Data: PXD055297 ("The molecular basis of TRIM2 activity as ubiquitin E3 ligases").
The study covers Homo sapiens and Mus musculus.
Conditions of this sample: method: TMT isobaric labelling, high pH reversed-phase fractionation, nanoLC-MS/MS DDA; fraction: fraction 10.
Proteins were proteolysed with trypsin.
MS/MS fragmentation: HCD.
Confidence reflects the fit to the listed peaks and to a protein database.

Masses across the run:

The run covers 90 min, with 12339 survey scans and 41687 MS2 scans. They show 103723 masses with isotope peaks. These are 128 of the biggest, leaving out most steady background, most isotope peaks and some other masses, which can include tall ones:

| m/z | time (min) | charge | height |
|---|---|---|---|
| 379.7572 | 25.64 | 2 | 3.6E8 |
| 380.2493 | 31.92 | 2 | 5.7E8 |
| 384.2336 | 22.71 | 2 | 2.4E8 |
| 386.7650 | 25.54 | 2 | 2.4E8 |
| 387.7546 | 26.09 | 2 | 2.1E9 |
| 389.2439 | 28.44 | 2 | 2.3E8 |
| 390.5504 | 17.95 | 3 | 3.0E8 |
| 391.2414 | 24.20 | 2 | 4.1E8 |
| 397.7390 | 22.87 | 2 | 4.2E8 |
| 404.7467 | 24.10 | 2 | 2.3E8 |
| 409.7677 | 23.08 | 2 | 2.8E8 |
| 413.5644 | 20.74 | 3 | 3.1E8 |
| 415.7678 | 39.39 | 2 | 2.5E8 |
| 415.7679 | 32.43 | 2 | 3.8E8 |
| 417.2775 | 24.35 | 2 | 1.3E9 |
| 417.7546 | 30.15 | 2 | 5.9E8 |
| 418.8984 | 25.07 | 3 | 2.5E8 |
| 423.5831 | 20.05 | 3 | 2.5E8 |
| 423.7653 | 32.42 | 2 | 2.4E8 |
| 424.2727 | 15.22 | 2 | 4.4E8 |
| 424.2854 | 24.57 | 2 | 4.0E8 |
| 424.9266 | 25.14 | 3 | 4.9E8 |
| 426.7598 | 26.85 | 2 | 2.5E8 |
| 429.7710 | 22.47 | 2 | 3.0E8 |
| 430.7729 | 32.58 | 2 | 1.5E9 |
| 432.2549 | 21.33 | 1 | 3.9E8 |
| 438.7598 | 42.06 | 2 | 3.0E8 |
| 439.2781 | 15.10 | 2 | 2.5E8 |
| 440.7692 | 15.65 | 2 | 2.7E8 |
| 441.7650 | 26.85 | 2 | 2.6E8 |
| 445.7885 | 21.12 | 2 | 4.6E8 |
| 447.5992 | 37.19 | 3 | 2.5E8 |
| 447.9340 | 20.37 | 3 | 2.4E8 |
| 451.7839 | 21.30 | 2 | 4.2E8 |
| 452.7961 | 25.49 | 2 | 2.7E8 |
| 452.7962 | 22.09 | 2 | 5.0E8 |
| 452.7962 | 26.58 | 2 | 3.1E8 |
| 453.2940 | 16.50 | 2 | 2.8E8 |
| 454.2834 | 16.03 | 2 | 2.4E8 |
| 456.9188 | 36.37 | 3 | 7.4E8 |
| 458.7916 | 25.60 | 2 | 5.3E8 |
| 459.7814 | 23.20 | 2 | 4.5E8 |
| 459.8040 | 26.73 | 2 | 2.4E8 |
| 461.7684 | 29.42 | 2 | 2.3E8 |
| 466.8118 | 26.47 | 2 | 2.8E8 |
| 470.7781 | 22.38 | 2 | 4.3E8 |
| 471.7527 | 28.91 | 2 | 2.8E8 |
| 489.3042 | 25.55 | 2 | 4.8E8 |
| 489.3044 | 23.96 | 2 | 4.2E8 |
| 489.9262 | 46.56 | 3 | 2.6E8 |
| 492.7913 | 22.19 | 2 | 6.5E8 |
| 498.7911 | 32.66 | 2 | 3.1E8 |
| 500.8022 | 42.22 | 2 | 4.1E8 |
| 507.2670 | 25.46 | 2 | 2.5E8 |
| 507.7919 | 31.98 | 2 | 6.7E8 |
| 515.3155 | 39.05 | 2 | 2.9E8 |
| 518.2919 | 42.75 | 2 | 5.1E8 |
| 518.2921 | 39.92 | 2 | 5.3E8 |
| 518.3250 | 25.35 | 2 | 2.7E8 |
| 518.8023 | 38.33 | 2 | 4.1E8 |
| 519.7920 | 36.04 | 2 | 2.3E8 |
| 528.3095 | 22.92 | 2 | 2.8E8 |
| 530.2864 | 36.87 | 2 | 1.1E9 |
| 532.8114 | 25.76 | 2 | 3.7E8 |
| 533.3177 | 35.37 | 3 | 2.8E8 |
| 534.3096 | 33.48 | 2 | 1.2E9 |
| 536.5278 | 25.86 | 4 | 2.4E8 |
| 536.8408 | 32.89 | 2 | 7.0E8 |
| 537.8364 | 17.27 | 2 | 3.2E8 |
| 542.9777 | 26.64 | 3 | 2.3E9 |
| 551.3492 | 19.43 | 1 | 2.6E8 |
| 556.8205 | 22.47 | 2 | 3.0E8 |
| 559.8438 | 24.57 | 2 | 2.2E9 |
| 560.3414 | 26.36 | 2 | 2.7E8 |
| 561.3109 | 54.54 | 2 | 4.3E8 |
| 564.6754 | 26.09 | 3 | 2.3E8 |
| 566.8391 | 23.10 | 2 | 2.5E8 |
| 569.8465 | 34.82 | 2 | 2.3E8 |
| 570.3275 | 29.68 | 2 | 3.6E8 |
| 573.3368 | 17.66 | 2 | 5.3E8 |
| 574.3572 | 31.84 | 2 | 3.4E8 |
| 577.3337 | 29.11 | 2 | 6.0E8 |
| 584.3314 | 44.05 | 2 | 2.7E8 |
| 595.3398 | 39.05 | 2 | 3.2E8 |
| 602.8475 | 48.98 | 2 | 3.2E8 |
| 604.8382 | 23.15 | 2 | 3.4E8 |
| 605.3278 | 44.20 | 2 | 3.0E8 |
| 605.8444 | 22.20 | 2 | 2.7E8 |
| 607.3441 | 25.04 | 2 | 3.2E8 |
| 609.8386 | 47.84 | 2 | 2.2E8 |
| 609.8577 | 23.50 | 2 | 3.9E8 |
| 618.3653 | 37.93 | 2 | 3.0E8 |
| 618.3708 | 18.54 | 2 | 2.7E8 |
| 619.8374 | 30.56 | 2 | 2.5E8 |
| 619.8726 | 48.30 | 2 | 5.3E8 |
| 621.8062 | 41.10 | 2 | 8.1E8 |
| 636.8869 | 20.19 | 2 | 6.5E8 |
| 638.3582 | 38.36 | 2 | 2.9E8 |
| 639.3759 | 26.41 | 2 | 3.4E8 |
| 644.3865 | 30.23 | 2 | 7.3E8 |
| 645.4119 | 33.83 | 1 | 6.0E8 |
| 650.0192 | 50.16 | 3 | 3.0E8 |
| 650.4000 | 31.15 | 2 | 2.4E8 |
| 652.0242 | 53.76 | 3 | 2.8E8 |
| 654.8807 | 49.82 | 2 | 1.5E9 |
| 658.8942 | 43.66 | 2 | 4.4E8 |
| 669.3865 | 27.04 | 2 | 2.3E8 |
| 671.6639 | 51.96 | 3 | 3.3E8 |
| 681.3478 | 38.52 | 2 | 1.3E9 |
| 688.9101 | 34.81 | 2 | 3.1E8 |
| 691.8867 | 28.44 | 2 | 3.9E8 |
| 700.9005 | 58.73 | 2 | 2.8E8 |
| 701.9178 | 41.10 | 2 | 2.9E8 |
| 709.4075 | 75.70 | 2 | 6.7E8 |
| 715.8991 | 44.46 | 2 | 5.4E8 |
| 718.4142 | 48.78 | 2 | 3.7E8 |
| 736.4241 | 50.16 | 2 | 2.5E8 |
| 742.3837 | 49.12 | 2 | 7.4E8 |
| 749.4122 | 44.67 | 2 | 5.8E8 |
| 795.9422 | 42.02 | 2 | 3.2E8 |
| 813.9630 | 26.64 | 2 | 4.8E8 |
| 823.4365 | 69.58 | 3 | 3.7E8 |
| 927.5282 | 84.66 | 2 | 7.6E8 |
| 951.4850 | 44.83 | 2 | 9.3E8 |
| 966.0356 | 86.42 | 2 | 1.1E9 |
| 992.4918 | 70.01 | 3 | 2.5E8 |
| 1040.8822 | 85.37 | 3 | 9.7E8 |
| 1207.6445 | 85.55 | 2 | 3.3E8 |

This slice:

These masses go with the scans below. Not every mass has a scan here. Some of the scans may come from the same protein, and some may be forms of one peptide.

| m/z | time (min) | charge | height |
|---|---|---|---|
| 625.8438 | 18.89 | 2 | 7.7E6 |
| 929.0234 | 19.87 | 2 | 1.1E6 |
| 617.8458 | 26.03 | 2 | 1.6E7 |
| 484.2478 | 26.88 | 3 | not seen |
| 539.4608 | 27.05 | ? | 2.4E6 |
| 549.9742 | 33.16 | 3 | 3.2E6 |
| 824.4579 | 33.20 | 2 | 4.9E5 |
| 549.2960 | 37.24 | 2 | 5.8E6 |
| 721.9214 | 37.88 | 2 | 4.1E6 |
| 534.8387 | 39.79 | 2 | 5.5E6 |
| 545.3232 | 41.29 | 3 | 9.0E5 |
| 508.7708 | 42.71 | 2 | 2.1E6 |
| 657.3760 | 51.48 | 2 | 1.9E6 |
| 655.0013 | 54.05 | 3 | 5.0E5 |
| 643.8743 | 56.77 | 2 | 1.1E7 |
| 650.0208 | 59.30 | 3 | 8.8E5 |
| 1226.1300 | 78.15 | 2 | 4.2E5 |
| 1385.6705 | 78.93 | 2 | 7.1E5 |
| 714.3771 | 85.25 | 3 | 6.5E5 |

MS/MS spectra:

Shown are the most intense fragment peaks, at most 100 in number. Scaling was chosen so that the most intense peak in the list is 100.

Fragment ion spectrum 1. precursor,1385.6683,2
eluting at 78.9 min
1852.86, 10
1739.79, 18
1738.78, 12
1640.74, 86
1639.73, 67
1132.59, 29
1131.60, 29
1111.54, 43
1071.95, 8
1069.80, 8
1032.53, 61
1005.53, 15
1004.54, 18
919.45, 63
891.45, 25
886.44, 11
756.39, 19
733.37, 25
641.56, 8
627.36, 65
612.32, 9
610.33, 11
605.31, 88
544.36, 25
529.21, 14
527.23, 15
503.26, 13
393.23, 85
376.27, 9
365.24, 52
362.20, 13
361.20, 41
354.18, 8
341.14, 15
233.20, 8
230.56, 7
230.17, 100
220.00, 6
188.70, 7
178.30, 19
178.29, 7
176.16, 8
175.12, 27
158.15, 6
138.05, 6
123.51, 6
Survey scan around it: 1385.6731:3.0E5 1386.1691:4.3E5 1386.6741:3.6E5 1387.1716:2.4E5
Assigned peaks: 230.17 is intact tag; 605.31 is b3; 1640.74 is y17 isotope; 393.23 is b1; 1639.73 is y17; 627.36 is y7; 919.45 is b5; 1032.53 is b6; 365.24 is a1; 1111.54 is y11; 1131.60 is b7; 175.12 is y1; 891.45 is a5; 733.37 is b4; 756.39 is y8; 1004.54 is a6; 527.23 is int PDQW; 341.14 is int PDQ; 610.33 is y7-NH3; 354.18 is int PGGAA
Best match: [TMT6plex]-YPDQWIVPGGGMEPEEEPGGAAVR (confidence 90%)

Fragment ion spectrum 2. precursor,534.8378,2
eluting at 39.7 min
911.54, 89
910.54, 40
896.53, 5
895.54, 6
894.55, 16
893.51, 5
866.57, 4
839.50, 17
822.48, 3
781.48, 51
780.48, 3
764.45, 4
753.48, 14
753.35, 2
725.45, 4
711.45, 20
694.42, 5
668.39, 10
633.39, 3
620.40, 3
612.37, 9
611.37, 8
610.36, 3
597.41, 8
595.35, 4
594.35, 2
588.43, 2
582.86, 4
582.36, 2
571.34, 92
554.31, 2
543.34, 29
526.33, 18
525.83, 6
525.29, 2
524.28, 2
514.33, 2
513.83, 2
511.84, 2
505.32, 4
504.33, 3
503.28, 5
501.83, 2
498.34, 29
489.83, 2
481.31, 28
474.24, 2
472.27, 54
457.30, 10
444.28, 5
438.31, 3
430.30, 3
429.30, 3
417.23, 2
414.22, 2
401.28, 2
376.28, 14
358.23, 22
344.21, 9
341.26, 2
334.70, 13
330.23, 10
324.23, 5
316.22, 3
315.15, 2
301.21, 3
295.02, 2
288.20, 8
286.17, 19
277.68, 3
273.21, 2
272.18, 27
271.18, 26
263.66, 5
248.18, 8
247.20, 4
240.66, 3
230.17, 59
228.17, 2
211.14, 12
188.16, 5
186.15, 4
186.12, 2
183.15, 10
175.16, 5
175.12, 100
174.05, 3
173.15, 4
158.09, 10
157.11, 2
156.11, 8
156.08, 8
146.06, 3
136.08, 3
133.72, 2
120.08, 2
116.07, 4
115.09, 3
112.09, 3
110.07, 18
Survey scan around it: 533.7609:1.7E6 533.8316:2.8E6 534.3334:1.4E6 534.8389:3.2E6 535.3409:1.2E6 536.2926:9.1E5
Assigned peaks: 175.12 is y1; 571.34 is b3; 230.17 is intact tag; 472.27 is b2; 781.48 is b5; 498.34 is y4; 543.34 is a3; 481.31 is y4-NH3; 271.18 is y2-NH3; 358.23 is b1; 711.45 is y6; 526.33 is parent-NH3++; 753.48 is a5; 211.14 is int PI; 158.09 is y1-NH3; 183.15 is int PI-CO; 668.39 is b4; 330.23 is a1; 597.41 is y5; 288.20 is y2; 525.83 is parent-H2O++; 324.23 is int PII; 694.42 is y6-NH3; 444.28 is a2; 764.45 is b5-NH3; 112.09 is Imm-R-NH3; 157.11 is y1-H2O; 554.31 is b3-NH3
Best match: [TMT6plex]-QNVPIIR (confidence 99%)

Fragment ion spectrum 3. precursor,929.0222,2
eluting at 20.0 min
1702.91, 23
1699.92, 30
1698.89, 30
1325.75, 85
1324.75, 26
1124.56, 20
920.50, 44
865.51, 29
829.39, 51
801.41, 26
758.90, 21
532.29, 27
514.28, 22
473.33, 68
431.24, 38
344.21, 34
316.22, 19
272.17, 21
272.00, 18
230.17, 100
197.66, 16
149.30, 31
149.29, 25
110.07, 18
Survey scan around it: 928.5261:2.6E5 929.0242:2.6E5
Assigned peaks: 230.17 is intact tag; 1325.75 is y11 isotope; 431.24 is b2; 344.21 is b1; 532.29 is b3; 1324.75 is y11; 514.28 is b3-H2O; 272.17 is y2; 316.22 is a1
Best match: [TMT6plex]-NSTPASGSAPQK[TMT6plex]PR as its M+1 isotope (confidence 85%)

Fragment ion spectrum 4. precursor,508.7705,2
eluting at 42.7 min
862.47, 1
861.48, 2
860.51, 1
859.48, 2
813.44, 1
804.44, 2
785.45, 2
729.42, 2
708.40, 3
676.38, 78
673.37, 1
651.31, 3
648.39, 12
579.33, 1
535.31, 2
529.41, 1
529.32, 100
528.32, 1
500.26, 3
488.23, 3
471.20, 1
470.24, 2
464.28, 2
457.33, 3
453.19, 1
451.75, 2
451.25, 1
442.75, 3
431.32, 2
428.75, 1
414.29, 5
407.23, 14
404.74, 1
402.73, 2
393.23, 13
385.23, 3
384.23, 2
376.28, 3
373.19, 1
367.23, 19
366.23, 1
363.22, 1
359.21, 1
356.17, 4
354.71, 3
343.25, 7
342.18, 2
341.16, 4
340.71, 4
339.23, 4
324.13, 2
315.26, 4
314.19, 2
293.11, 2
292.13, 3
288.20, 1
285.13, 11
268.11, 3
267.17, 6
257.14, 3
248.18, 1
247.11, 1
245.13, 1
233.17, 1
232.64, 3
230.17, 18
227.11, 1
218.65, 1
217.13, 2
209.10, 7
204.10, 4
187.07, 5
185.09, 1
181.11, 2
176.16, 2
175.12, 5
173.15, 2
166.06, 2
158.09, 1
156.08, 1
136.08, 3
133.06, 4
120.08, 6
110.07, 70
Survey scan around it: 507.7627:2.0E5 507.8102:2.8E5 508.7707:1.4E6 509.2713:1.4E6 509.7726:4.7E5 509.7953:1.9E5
Assigned peaks: 529.32 is b3; 676.38 is b4; 110.07 is Imm-H; 230.17 is intact tag; 407.23 is b5++; 648.39 is a4; 285.13 is int FH; 343.25 is b1; 209.10 is int HA; 120.08 is Imm-F; 187.07 is y2-NH3; 414.29 is b2; 341.16 is y3; 356.17 is int FHA; 204.10 is y2; 133.06 is y1; 315.26 is a1; 257.14 is int FH-CO; 500.26 is parent-NH3++; 488.23 is y4; 442.75 is b6++; 785.45 is a5; 324.13 is y3-NH3; 181.11 is int HA-CO; 813.44 is b5
Best match: [TMT6plex]-LADFHAN (confidence 98%)

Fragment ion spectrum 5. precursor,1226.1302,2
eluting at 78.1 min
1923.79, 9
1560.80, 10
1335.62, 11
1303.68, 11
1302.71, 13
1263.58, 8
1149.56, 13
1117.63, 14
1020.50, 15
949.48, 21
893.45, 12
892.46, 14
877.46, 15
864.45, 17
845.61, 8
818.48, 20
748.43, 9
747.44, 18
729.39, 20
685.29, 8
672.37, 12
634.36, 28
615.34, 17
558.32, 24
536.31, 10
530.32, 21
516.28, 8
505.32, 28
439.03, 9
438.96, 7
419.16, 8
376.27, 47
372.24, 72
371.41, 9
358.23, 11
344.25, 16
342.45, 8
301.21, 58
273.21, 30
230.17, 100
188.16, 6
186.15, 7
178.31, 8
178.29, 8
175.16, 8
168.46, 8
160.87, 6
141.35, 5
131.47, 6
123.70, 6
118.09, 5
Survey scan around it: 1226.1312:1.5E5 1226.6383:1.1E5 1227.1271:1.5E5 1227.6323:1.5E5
Assigned peaks: 230.17 is intact tag; 372.24 is b2; 301.21 is b1; 376.27 is y1; 273.21 is a1; 634.36 is y3; 505.32 is y2; 558.32 is b3; 530.32 is a3; 949.48 is b8; 729.39 is b6; 818.48 is y5; 747.44 is y4; 864.45 is a7; 615.34 is b4; 344.25 is a2; 1020.50 is b9; 1117.63 is y8; 892.46 is b7; 1302.71 is y11; 1149.56 is b10; 672.37 is b5; 1263.58 is b12
Best match: [TMT6plex]-AAWGGGYGAEGGAGLEALEEK[TMT6plex] (confidence 99%)

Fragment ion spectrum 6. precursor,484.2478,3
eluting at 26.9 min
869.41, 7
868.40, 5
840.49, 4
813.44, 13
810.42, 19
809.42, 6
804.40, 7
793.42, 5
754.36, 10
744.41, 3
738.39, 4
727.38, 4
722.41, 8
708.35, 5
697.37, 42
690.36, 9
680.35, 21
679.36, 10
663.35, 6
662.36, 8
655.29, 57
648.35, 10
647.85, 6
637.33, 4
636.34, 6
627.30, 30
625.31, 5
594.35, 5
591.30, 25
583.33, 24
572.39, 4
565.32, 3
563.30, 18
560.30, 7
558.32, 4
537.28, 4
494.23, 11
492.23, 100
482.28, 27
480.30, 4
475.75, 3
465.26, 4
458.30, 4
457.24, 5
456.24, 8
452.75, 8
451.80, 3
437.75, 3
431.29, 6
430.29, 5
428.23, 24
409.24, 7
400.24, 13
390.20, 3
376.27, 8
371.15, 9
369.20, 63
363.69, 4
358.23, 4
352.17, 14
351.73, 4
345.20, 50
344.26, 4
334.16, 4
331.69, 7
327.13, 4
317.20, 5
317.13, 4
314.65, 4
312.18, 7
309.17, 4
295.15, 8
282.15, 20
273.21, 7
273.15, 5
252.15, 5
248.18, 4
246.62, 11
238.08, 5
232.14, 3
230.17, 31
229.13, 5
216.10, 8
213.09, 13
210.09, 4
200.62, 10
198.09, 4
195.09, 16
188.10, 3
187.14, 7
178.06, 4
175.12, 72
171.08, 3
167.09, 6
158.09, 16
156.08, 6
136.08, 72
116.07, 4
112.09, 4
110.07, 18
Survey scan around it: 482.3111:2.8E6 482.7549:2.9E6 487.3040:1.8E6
Assigned peaks: 492.23 is b2; 136.08 is Imm-Y; 175.12 is y1; 369.20 is y3; 655.29 is b3; 345.20 is b1; 697.37 is y6; 230.17 is intact tag; 627.30 is a3; 482.28 is y4; 591.30 is b3-CH4SO; 428.23 is b2-CH4SO; 583.33 is y5; 680.35 is y6-NH3; 110.07 is Imm-H; 195.09 is int GH; 158.09 is y1-NH3; 352.17 is y3-NH3; 754.36 is b4; 679.36 is y6-H2O; 690.36 is b4-CH4SO; 216.10 is int NT; 295.15 is y2-NH3; 804.40 is b5-CH4SO; 312.18 is y2; 167.09 is int GH-CO; 317.20 is a1; 868.40 is b5; 198.09 is int NT-H2O; 465.26 is y4-NH3; 112.09 is Imm-R-NH3; 188.10 is int NT-CO; 565.32 is y5-H2O
Best match: [TMT6plex]-DM[Oxidation]YVNTIGHR (confidence 99%)

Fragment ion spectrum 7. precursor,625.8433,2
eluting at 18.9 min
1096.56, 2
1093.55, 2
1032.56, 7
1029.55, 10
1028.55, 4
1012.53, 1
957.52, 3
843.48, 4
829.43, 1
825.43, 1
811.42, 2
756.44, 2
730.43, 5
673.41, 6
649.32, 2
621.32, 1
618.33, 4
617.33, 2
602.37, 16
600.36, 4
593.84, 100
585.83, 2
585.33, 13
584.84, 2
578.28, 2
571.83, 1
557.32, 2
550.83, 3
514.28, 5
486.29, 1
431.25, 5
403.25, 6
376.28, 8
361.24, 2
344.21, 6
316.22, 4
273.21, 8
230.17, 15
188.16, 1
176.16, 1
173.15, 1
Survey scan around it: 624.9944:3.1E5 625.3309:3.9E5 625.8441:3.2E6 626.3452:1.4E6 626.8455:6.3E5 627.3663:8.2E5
Assigned peaks: 593.84 is parent-CH4SO++; 602.37 is y3; 230.17 is intact tag; 376.28 is y1; 344.21 is b1; 403.25 is a2; 673.41 is y4; 514.28 is b3-CH4SO; 431.25 is b2; 316.22 is a1; 843.48 is y6-CH4SO; 756.44 is y5-CH4SO; 811.42 is b6-CH4SO; 578.28 is b3; 649.32 is b4; 617.33 is parent-NH3++; 621.32 is a4
Best match: [TMT6plex]-NSM[Oxidation]APEK[TMT6plex] (confidence 99%)

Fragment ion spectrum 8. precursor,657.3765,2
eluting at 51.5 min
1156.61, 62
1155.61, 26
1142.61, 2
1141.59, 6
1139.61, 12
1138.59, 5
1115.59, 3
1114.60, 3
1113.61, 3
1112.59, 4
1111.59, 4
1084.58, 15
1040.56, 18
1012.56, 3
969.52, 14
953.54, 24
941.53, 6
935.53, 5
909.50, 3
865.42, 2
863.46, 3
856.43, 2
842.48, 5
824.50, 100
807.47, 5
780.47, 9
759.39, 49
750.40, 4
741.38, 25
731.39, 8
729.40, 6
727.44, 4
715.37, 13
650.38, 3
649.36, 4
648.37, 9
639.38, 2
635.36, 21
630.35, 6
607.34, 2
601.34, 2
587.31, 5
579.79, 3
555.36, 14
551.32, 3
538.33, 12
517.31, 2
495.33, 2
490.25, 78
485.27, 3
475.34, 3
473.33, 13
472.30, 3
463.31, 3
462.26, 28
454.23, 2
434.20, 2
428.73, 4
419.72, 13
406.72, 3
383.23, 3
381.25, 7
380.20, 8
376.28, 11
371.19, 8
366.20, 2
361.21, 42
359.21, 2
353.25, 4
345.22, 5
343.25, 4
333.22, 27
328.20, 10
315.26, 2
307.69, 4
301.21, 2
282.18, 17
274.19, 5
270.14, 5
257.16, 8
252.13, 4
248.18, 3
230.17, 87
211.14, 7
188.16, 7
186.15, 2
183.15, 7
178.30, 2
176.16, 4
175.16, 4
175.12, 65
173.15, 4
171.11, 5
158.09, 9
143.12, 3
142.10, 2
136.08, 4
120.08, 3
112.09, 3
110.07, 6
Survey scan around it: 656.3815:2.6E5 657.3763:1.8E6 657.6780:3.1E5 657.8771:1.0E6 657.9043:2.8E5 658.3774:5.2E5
Assigned peaks: 824.50 is y8; 230.17 is intact tag; 490.25 is b2; 175.12 is y1; 759.39 is b5; 361.21 is b1; 462.26 is a2; 333.22 is a1; 741.38 is b5-H2O; 953.54 is y9; 1040.56 is b8; 282.18 is int PLA; 969.52 is b7; 555.36 is y5; 538.33 is y5-NH3; 328.20 is y3-NH3; 158.09 is y1-NH3; 648.37 is parent-H2O++; 257.16 is y2-NH3; 731.39 is a5; 183.15 is int PL-CO; 381.25 is int PLAV; 211.14 is int PL; 941.53 is a7; 270.14 is int PAT; 935.53 is y9-H2O; 345.22 is y3; 171.11 is int AV; 587.31 is b3; 274.19 is y2; 807.47 is y8-NH3; 252.13 is int PAT-H2O; 727.44 is y7; 551.32 is int PATPLA; 143.12 is int AV-CO; 383.23 is int ATPL; 112.09 is Imm-R-NH3; 639.38 is y6-NH3; 856.43 is b6
Best match: [TMT6plex]-MEPATPLAVR (confidence 99%)

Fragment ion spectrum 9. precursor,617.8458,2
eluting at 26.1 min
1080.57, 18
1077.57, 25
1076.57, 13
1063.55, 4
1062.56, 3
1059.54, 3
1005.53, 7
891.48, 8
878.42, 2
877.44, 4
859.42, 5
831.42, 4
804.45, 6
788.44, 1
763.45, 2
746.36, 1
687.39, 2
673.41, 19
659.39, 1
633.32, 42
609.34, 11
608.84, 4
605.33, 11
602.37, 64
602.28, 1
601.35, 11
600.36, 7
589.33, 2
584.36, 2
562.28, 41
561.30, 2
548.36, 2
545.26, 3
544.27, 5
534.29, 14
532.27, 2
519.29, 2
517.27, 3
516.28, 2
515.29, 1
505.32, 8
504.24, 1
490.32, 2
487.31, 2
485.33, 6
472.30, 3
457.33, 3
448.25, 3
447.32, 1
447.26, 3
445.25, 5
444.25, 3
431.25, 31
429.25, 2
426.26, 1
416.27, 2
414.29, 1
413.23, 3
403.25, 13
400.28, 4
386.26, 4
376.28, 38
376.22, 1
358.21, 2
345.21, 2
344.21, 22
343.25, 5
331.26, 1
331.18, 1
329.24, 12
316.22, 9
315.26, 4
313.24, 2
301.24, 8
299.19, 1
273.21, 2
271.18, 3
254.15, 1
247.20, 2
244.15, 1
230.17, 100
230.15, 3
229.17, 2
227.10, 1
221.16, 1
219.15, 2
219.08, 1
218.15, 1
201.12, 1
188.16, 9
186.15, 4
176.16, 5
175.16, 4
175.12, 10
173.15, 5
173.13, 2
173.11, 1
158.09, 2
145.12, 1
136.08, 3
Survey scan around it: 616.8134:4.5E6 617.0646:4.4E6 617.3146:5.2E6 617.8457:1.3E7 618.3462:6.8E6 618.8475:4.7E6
Against scan 7, the neutral mass is about 15.99 Da lighter. Recurring here: that scan's b1, b2, y1, y3 and y4. Moved by the same mass: that scan's b3 to 562.28, b4 to 633.32.
Assigned peaks: 230.17 is intact tag; 602.37 is y3; 633.32 is b4; 562.28 is b3; 376.28 is y1; 431.25 is b2; 344.21 is b1; 673.41 is y4; 534.29 is a3; 403.25 is a2; 609.34 is parent-NH3++; 605.33 is a4; 316.22 is a1; 891.48 is y6; 505.32 is y2; 804.45 is y5; 544.27 is b3-H2O; 859.42 is b6; 608.84 is parent-H2O++; 831.42 is a6; 413.23 is b2-H2O; 545.26 is b3-NH3; 487.31 is y2-H2O; 584.36 is y3-H2O; 227.10 is int PE; 219.08 is int SM
Best match: [TMT6plex]-NSMAPEK[TMT6plex] (confidence 99%)

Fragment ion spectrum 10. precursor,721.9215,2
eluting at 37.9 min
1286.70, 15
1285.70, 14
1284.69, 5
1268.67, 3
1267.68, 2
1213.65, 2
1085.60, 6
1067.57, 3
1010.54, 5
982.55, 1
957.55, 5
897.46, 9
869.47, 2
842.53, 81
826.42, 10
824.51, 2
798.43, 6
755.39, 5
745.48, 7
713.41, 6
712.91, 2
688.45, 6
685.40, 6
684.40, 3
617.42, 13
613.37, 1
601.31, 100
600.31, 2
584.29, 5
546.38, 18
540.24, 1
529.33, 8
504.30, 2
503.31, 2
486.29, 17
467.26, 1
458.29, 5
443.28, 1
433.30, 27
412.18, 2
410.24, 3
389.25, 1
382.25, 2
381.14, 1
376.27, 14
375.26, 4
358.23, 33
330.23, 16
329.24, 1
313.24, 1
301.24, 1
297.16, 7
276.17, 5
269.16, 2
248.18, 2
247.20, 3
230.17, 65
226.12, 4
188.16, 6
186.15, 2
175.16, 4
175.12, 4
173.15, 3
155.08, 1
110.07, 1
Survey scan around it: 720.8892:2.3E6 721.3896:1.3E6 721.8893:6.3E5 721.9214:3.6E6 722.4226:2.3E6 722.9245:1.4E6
Assigned peaks: 601.31 is b3; 842.53 is y7; 230.17 is intact tag; 358.23 is b1; 433.30 is y2; 546.38 is y3; 486.29 is b2; 330.23 is a1; 376.27 is y1; 617.42 is y4; 826.42 is b6; 897.46 is b7; 297.16 is int PGAA; 745.48 is y6; 713.41 is parent-NH3++; 688.45 is y5; 798.43 is a6; 584.29 is b3-NH3; 957.55 is y8; 755.39 is b5; 458.29 is a2; 1010.54 is b8; 226.12 is int PGA; 1067.57 is b9; 410.24 is int PGAAL; 869.47 is a7; 712.91 is parent-H2O++; 982.55 is a8; 155.08 is int PG; 467.26 is int PGAALG
Best match: [TMT6plex]-QQDPGAALGK[TMT6plex] (confidence 99%)

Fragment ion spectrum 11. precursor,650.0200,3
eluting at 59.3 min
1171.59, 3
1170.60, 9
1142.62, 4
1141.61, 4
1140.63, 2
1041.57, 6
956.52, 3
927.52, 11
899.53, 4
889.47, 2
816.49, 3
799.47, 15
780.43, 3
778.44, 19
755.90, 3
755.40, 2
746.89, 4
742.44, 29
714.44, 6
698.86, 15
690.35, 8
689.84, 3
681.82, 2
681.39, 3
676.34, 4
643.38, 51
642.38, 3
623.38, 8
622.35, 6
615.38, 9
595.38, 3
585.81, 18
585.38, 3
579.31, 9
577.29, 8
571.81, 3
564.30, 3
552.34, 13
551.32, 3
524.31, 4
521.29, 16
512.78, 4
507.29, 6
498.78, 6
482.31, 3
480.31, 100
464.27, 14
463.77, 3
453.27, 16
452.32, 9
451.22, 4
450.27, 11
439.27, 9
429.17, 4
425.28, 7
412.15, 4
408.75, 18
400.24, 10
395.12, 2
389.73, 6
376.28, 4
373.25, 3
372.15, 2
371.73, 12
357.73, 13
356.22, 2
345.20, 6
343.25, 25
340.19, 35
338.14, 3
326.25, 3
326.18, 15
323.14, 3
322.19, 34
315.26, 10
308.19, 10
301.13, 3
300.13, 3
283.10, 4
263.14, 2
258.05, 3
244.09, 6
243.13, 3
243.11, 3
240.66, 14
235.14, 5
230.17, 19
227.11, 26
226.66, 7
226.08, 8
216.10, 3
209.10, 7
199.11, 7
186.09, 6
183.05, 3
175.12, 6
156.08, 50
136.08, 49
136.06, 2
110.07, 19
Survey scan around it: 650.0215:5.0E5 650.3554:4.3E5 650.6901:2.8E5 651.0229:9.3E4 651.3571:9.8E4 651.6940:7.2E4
Assigned peaks: 480.31 is b2; 643.38 is b3; 156.08 is y1; 136.08 is Imm-Y; 340.19 is int PEL; 322.19 is b3++; 742.44 is b4; 227.11 is y2; 343.25 is b1; 230.17 is intact tag; 778.44 is y7; 110.07 is Imm-H; 585.81 is b8++; 521.29 is b7++; 453.27 is int PELL; 326.18 is y3; 698.86 is b10++; 799.47 is b5; 240.66 is b2++; 464.27 is b6++; 552.34 is y5; 371.73 is b4++; 927.52 is b6; 400.24 is b5++; 315.26 is a1; 1170.60 is b8; 615.38 is a3; 452.32 is a2; 439.27 is y4; 690.35 is b10-NH3++; 226.08 is int NE-H2O; 577.29 is b8-NH3++; 623.38 is int PELLVA; 209.10 is y2-H2O; 389.73 is y7++; 186.09 is int GQ; 244.09 is int NE; 1041.57 is b7; 235.14 is int YV-CO; 1142.62 is a8; 746.89 is b11-NH3++; 512.78 is b7-NH3++; 899.53 is a6; 429.17 is int GQNE; 681.39 is y6; 300.13 is int GQN; 301.13 is int HY; 755.90 is b11++ isotope; 243.13 is int EL; 326.25 is int LLV; 216.10 is int NE-CO; 243.11 is int QN; 372.15 is int QNE; 356.22 is int ELL; 755.40 is b11++; 263.14 is int YV
Best match: [TMT6plex]-IHYVGQNEPELLVAH (confidence 99%)

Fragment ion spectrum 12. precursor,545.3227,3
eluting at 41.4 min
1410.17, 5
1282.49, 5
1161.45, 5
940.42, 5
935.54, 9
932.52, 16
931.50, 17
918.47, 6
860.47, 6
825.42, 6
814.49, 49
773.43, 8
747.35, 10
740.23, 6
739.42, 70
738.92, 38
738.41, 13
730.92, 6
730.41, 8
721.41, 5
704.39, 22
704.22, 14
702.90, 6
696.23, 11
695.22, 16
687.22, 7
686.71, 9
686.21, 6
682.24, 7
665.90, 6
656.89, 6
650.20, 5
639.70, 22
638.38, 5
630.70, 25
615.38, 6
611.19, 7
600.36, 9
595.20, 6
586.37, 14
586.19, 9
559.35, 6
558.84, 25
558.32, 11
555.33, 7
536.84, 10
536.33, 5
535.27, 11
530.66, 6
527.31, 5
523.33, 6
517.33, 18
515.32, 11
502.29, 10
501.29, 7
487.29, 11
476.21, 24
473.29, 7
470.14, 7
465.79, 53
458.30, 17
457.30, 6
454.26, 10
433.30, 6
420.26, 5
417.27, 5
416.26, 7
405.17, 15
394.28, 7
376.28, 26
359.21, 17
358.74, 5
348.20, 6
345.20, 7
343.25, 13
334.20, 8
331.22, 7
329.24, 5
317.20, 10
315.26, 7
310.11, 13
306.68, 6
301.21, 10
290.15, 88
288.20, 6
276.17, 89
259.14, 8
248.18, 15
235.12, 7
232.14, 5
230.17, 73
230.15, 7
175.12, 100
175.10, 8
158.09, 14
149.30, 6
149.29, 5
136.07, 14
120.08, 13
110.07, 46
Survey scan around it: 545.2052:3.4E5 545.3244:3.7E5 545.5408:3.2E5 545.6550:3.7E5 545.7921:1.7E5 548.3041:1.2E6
Assigned peaks: 175.12 is y1; 230.17 is intact tag; 465.79 is b4++; 558.84 is b6++; 704.39 is y6; 359.21 is b1; 158.09 is y1-NH3; 515.32 is b5++; 331.22 is a1; 656.89 is b8-H2O++; 615.38 is b7++; 665.90 is b8++; 721.41 is b9-H2O++; 358.74 is b2++; 638.38 is y9++
Best match: [TMT6plex]-EK[TMT6plex]VDVSLTER (confidence 99%)

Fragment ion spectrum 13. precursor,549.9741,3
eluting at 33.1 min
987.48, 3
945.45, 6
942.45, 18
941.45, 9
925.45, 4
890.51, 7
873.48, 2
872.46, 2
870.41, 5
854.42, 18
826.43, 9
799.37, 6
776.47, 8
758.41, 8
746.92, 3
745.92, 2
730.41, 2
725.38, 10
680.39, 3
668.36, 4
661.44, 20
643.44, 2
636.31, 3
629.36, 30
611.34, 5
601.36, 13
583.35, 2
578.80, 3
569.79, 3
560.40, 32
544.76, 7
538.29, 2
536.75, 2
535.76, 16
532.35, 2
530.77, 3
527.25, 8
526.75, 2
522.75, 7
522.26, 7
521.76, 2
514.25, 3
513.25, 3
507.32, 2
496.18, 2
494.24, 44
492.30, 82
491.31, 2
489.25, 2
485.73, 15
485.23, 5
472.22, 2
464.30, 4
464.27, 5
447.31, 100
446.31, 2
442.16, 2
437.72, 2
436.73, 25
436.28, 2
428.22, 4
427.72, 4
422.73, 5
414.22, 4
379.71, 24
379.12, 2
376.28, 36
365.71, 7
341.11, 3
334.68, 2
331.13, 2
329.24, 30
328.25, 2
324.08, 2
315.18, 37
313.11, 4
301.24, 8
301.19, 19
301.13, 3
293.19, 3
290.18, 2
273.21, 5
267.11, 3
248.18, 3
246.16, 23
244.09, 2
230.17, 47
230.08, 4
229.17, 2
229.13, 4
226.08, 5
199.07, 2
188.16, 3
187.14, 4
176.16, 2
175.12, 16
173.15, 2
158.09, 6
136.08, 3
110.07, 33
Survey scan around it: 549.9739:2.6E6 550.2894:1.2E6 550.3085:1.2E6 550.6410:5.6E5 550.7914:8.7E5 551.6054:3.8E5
Assigned peaks: 447.31 is y2; 492.30 is b2; 230.17 is intact tag; 494.24 is b6++; 315.18 is b3++; 376.28 is y1; 110.07 is Imm-H; 560.40 is y3; 629.36 is b3; 329.24 is b1; 436.73 is b5++; 379.71 is b4++; 661.44 is y4; 535.76 is b7-H2O++; 485.73 is b6-NH3++; 601.36 is a3; 758.41 is b4; 301.24 is a1; 776.47 is y5; 890.51 is y6; 544.76 is b7++; 226.08 is int EN-H2O; 485.23 is b6-H2O++; 464.30 is a2; 230.08 is int ND; 428.22 is b5-NH3++; 313.11 is int NDT-H2O; 427.72 is b5-H2O++; 987.48 is b6; 136.08 is Imm-Y; 301.13 is int YH; 267.11 is int HE; 730.41 is a4; 643.44 is y4-H2O; 331.13 is int NDT; 496.18 is int HEND; 244.09 is int EN
Best match: [TMT6plex]-VYHENDTIAK[TMT6plex] (confidence 99%)

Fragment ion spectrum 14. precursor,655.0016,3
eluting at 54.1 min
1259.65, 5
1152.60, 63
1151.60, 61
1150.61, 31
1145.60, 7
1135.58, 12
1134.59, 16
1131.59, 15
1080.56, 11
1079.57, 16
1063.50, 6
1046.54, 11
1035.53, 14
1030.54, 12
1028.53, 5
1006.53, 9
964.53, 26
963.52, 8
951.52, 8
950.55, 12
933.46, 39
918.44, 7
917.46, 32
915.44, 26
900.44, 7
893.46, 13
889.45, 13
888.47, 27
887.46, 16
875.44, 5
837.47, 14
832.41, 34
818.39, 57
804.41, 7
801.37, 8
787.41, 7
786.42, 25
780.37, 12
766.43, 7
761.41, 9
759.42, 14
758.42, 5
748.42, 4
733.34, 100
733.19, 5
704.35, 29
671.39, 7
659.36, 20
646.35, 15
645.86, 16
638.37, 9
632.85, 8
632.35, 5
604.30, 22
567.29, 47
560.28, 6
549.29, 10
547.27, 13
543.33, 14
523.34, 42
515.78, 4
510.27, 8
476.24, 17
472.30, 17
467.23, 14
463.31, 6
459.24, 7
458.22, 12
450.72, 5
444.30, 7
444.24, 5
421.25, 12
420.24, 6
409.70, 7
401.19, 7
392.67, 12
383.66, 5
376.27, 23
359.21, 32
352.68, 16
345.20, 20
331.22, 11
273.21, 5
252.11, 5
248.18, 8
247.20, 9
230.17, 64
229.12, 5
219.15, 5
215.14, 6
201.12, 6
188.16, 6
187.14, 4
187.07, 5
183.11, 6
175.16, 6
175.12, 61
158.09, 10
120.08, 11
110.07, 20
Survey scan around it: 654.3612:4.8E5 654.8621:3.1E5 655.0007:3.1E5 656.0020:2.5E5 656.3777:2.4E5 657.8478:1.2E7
Assigned peaks: 733.34 is b5; 230.17 is intact tag; 175.12 is y1; 818.39 is y7; 567.29 is y5; 933.46 is b7; 832.41 is b6; 917.46 is y8; 704.35 is y6; 915.44 is b7-H2O; 604.30 is b4; 110.07 is Imm-H; 476.24 is b2; 352.68 is y6++; 1131.59 is y10; 547.27 is b3; 1030.54 is y9; 458.22 is b2-H2O; 120.08 is Imm-F; 1046.54 is b8; 158.09 is y1-NH3; 801.37 is y7-NH3; 510.27 is y4; 804.41 is a6; 459.24 is y8++; 900.44 is y8-NH3; 401.19 is y7-NH3++; 1145.60 is b9; 409.70 is y7++; 215.14 is int TL; 183.11 is int VT-H2O; 201.12 is int VT; 252.11 is int NH; 450.72 is y8-NH3++; 187.07 is int DA; 1028.53 is b8-H2O; 1259.65 is b10; 229.12 is int EV; 187.14 is int TL-CO; 515.78 is y9++
Best match: [TMT6plex]-MDAGEVTLVNHGSTFR (confidence 98%)

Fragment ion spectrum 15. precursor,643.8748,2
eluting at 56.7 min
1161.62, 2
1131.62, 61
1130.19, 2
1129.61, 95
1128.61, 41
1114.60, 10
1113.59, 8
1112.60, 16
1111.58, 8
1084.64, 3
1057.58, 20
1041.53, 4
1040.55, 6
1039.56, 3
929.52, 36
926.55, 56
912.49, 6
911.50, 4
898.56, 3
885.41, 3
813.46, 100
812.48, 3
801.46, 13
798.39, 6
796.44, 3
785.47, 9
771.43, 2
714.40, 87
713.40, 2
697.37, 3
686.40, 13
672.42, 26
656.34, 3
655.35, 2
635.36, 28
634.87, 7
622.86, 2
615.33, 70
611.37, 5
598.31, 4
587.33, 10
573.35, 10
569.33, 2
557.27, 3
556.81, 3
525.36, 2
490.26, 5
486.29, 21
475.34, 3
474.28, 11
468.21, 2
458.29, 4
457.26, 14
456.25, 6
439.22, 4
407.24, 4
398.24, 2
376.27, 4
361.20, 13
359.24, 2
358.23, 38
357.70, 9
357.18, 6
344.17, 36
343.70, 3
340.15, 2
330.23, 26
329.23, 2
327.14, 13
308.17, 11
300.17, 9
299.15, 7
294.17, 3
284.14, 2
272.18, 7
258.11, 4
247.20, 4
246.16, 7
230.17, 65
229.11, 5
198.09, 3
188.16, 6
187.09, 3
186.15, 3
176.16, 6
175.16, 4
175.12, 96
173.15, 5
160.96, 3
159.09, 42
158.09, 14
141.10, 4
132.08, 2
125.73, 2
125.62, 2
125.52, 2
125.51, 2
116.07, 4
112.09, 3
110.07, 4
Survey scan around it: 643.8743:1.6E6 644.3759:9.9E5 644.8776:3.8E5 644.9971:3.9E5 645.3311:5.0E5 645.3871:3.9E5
Assigned peaks: 813.46 is b5; 175.12 is y1; 714.40 is b4; 615.33 is b3; 230.17 is intact tag; 926.55 is b6; 159.09 is Imm-W; 358.23 is b1; 344.17 is y2-NH3; 929.52 is y7; 635.36 is parent-NH3++; 672.42 is y5; 330.23 is a1; 486.29 is b2; 457.26 is y3-NH3; 158.09 is y1-NH3; 801.46 is y6; 361.20 is y2; 686.40 is a4; 474.28 is y3; 587.33 is a3; 573.35 is y4; 300.17 is int LW; 785.47 is a5; 634.87 is parent-H2O++; 272.18 is int LW-CO; 912.49 is y7-NH3; 357.18 is int QEV; 258.11 is int QE; 458.29 is a2; 598.31 is b3-NH3; 112.09 is Imm-R-NH3; 898.56 is a6; 697.37 is b4-NH3; 796.44 is b5-NH3
Best match: [TMT6plex]-QQEVVLWR (confidence 99%)

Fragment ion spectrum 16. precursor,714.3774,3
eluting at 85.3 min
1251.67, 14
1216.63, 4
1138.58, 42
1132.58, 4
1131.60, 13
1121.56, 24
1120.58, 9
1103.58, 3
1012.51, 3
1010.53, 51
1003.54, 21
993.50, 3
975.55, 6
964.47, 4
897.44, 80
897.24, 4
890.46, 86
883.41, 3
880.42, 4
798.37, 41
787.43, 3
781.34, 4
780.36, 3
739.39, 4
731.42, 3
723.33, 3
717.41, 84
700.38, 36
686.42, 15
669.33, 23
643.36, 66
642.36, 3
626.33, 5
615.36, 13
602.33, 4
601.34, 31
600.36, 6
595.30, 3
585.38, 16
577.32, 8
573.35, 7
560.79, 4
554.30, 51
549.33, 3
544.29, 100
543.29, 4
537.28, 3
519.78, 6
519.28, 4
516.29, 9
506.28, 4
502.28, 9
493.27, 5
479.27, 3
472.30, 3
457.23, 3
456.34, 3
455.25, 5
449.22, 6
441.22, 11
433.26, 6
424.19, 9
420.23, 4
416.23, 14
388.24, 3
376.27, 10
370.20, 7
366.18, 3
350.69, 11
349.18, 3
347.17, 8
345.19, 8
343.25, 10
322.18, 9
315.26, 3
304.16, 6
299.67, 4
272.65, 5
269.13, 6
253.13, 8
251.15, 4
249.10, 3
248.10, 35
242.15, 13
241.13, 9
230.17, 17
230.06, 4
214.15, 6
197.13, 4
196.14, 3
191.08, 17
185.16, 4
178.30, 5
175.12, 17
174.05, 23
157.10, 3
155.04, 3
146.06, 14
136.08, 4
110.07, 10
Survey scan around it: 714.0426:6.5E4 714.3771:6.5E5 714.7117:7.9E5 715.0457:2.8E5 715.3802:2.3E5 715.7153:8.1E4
Assigned peaks: 544.29 is b3; 890.46 is b6; 897.44 is y7; 643.36 is b4; 554.30 is y4; 1010.53 is y8; 1138.58 is y9; 798.37 is y6; 700.38 is b5; 248.10 is int GW[Trp->Kynurenin]; 1121.56 is y9-NH3; 669.33 is y5; 1003.54 is b7; 175.12 is y1; 230.17 is intact tag; 416.23 is b2; 1251.67 is y10; 1131.60 is b8; 242.15 is int IQ; 615.36 is a4; 441.22 is y3; 110.07 is Imm-H; 1120.58 is y9-H2O; 424.19 is y3-NH3; 516.29 is a3; 347.17 is int VGW[Trp->Kynurenin]; 345.19 is b1; 214.15 is int IQ-CO; 975.55 is a7; 449.22 is y7++; 304.16 is y2; 626.33 is y10++; 781.34 is y6-NH3; 880.42 is y7-NH3; 560.79 is y9-H2O++; 251.15 is int LH; 537.28 is y4-NH3; 993.50 is y8-NH3; 780.36 is y6-H2O; 457.23 is int IVED; 366.18 is int DLH; 157.10 is int VG; 388.24 is a2
Best match: [TMT6plex]-DAQVGW[Trp->Kynurenin]IQIVEDLHER (confidence 90%)

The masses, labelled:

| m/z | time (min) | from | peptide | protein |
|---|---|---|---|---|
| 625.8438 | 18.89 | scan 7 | [TMT6plex]-NSM[Oxidation]APEK[TMT6plex] | Hmox2 |
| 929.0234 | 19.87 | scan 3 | [TMT6plex]-NSTPASGSAPQK[TMT6plex]PR as its M+1 isotope | Senp1 |
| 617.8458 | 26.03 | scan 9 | [TMT6plex]-NSMAPEK[TMT6plex] | Hmox2 |
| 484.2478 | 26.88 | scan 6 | [TMT6plex]-DM[Oxidation]YVNTIGHR | Eci1 |
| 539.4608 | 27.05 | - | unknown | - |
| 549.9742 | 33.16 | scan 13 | [TMT6plex]-VYHENDTIAK[TMT6plex] | Vps26b |
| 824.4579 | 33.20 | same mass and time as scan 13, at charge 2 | [TMT6plex]-VYHENDTIAK[TMT6plex] | Vps26b |
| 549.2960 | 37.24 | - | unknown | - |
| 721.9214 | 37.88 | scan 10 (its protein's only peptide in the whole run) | [TMT6plex]-QQDPGAALGK[TMT6plex] | Acss3 (rests on one peptide) |
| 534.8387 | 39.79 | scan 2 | [TMT6plex]-QNVPIIR | Vps53 |
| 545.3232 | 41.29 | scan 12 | [TMT6plex]-EK[TMT6plex]VDVSLTER | Vps53 |
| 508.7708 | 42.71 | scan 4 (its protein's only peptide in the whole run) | [TMT6plex]-LADFHAN | Gfra2 (rests on one peptide) |
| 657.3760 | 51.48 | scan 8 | [TMT6plex]-MEPATPLAVR | Rab3gap2 |
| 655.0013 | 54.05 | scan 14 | [TMT6plex]-MDAGEVTLVNHGSTFR | Senp1 |
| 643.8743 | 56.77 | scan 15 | [TMT6plex]-QQEVVLWR | Vps26b |
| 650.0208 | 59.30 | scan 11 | [TMT6plex]-IHYVGQNEPELLVAH | Hmox2 |
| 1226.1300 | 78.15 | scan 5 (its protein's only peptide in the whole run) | [TMT6plex]-AAWGGGYGAEGGAGLEALEEK[TMT6plex] | Ccdc71l (rests on one peptide) |
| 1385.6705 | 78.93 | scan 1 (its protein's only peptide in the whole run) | [TMT6plex]-YPDQWIVPGGGMEPEEEPGGAAVR | Nudt4 (or a close relative) (rests on one peptide) |
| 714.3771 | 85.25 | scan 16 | [TMT6plex]-DAQVGW[Trp->Kynurenin]IQIVEDLHER | Rab3gap2 |

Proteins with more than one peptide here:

- Scans 2 and 12: 2 peptides of Vacuolar protein sorting-associated protein 53 homolog (Vps53, Q8CCB4). These scans cover residues 575-584 and 647-653 of its 832 residues.
- Scans 3 and 14: 2 peptides of Sentrin-specific protease 1 (Senp1, P59110). These scans cover residues 10-25 and 100-113 of its 640 residues.
- Scans 7, 9 and 11: 2 peptides of Heme oxygenase 2 (Hmox2, O70252). These scans cover residues 17-23 and 137-151 of its 315 residues.
- Scans 8 and 16: 2 peptides of Rab3 GTPase-activating protein non-catalytic subunit (Rab3gap2, Q8BMG7). These scans cover residues 366-375 and 425-440 of its 1366 residues.
- Scans 13 and 15: 2 peptides of Vacuolar protein sorting-associated protein 26B (Vps26b, Q8C0E2). These scans cover residues 221-230 and 287-294 of its 336 residues.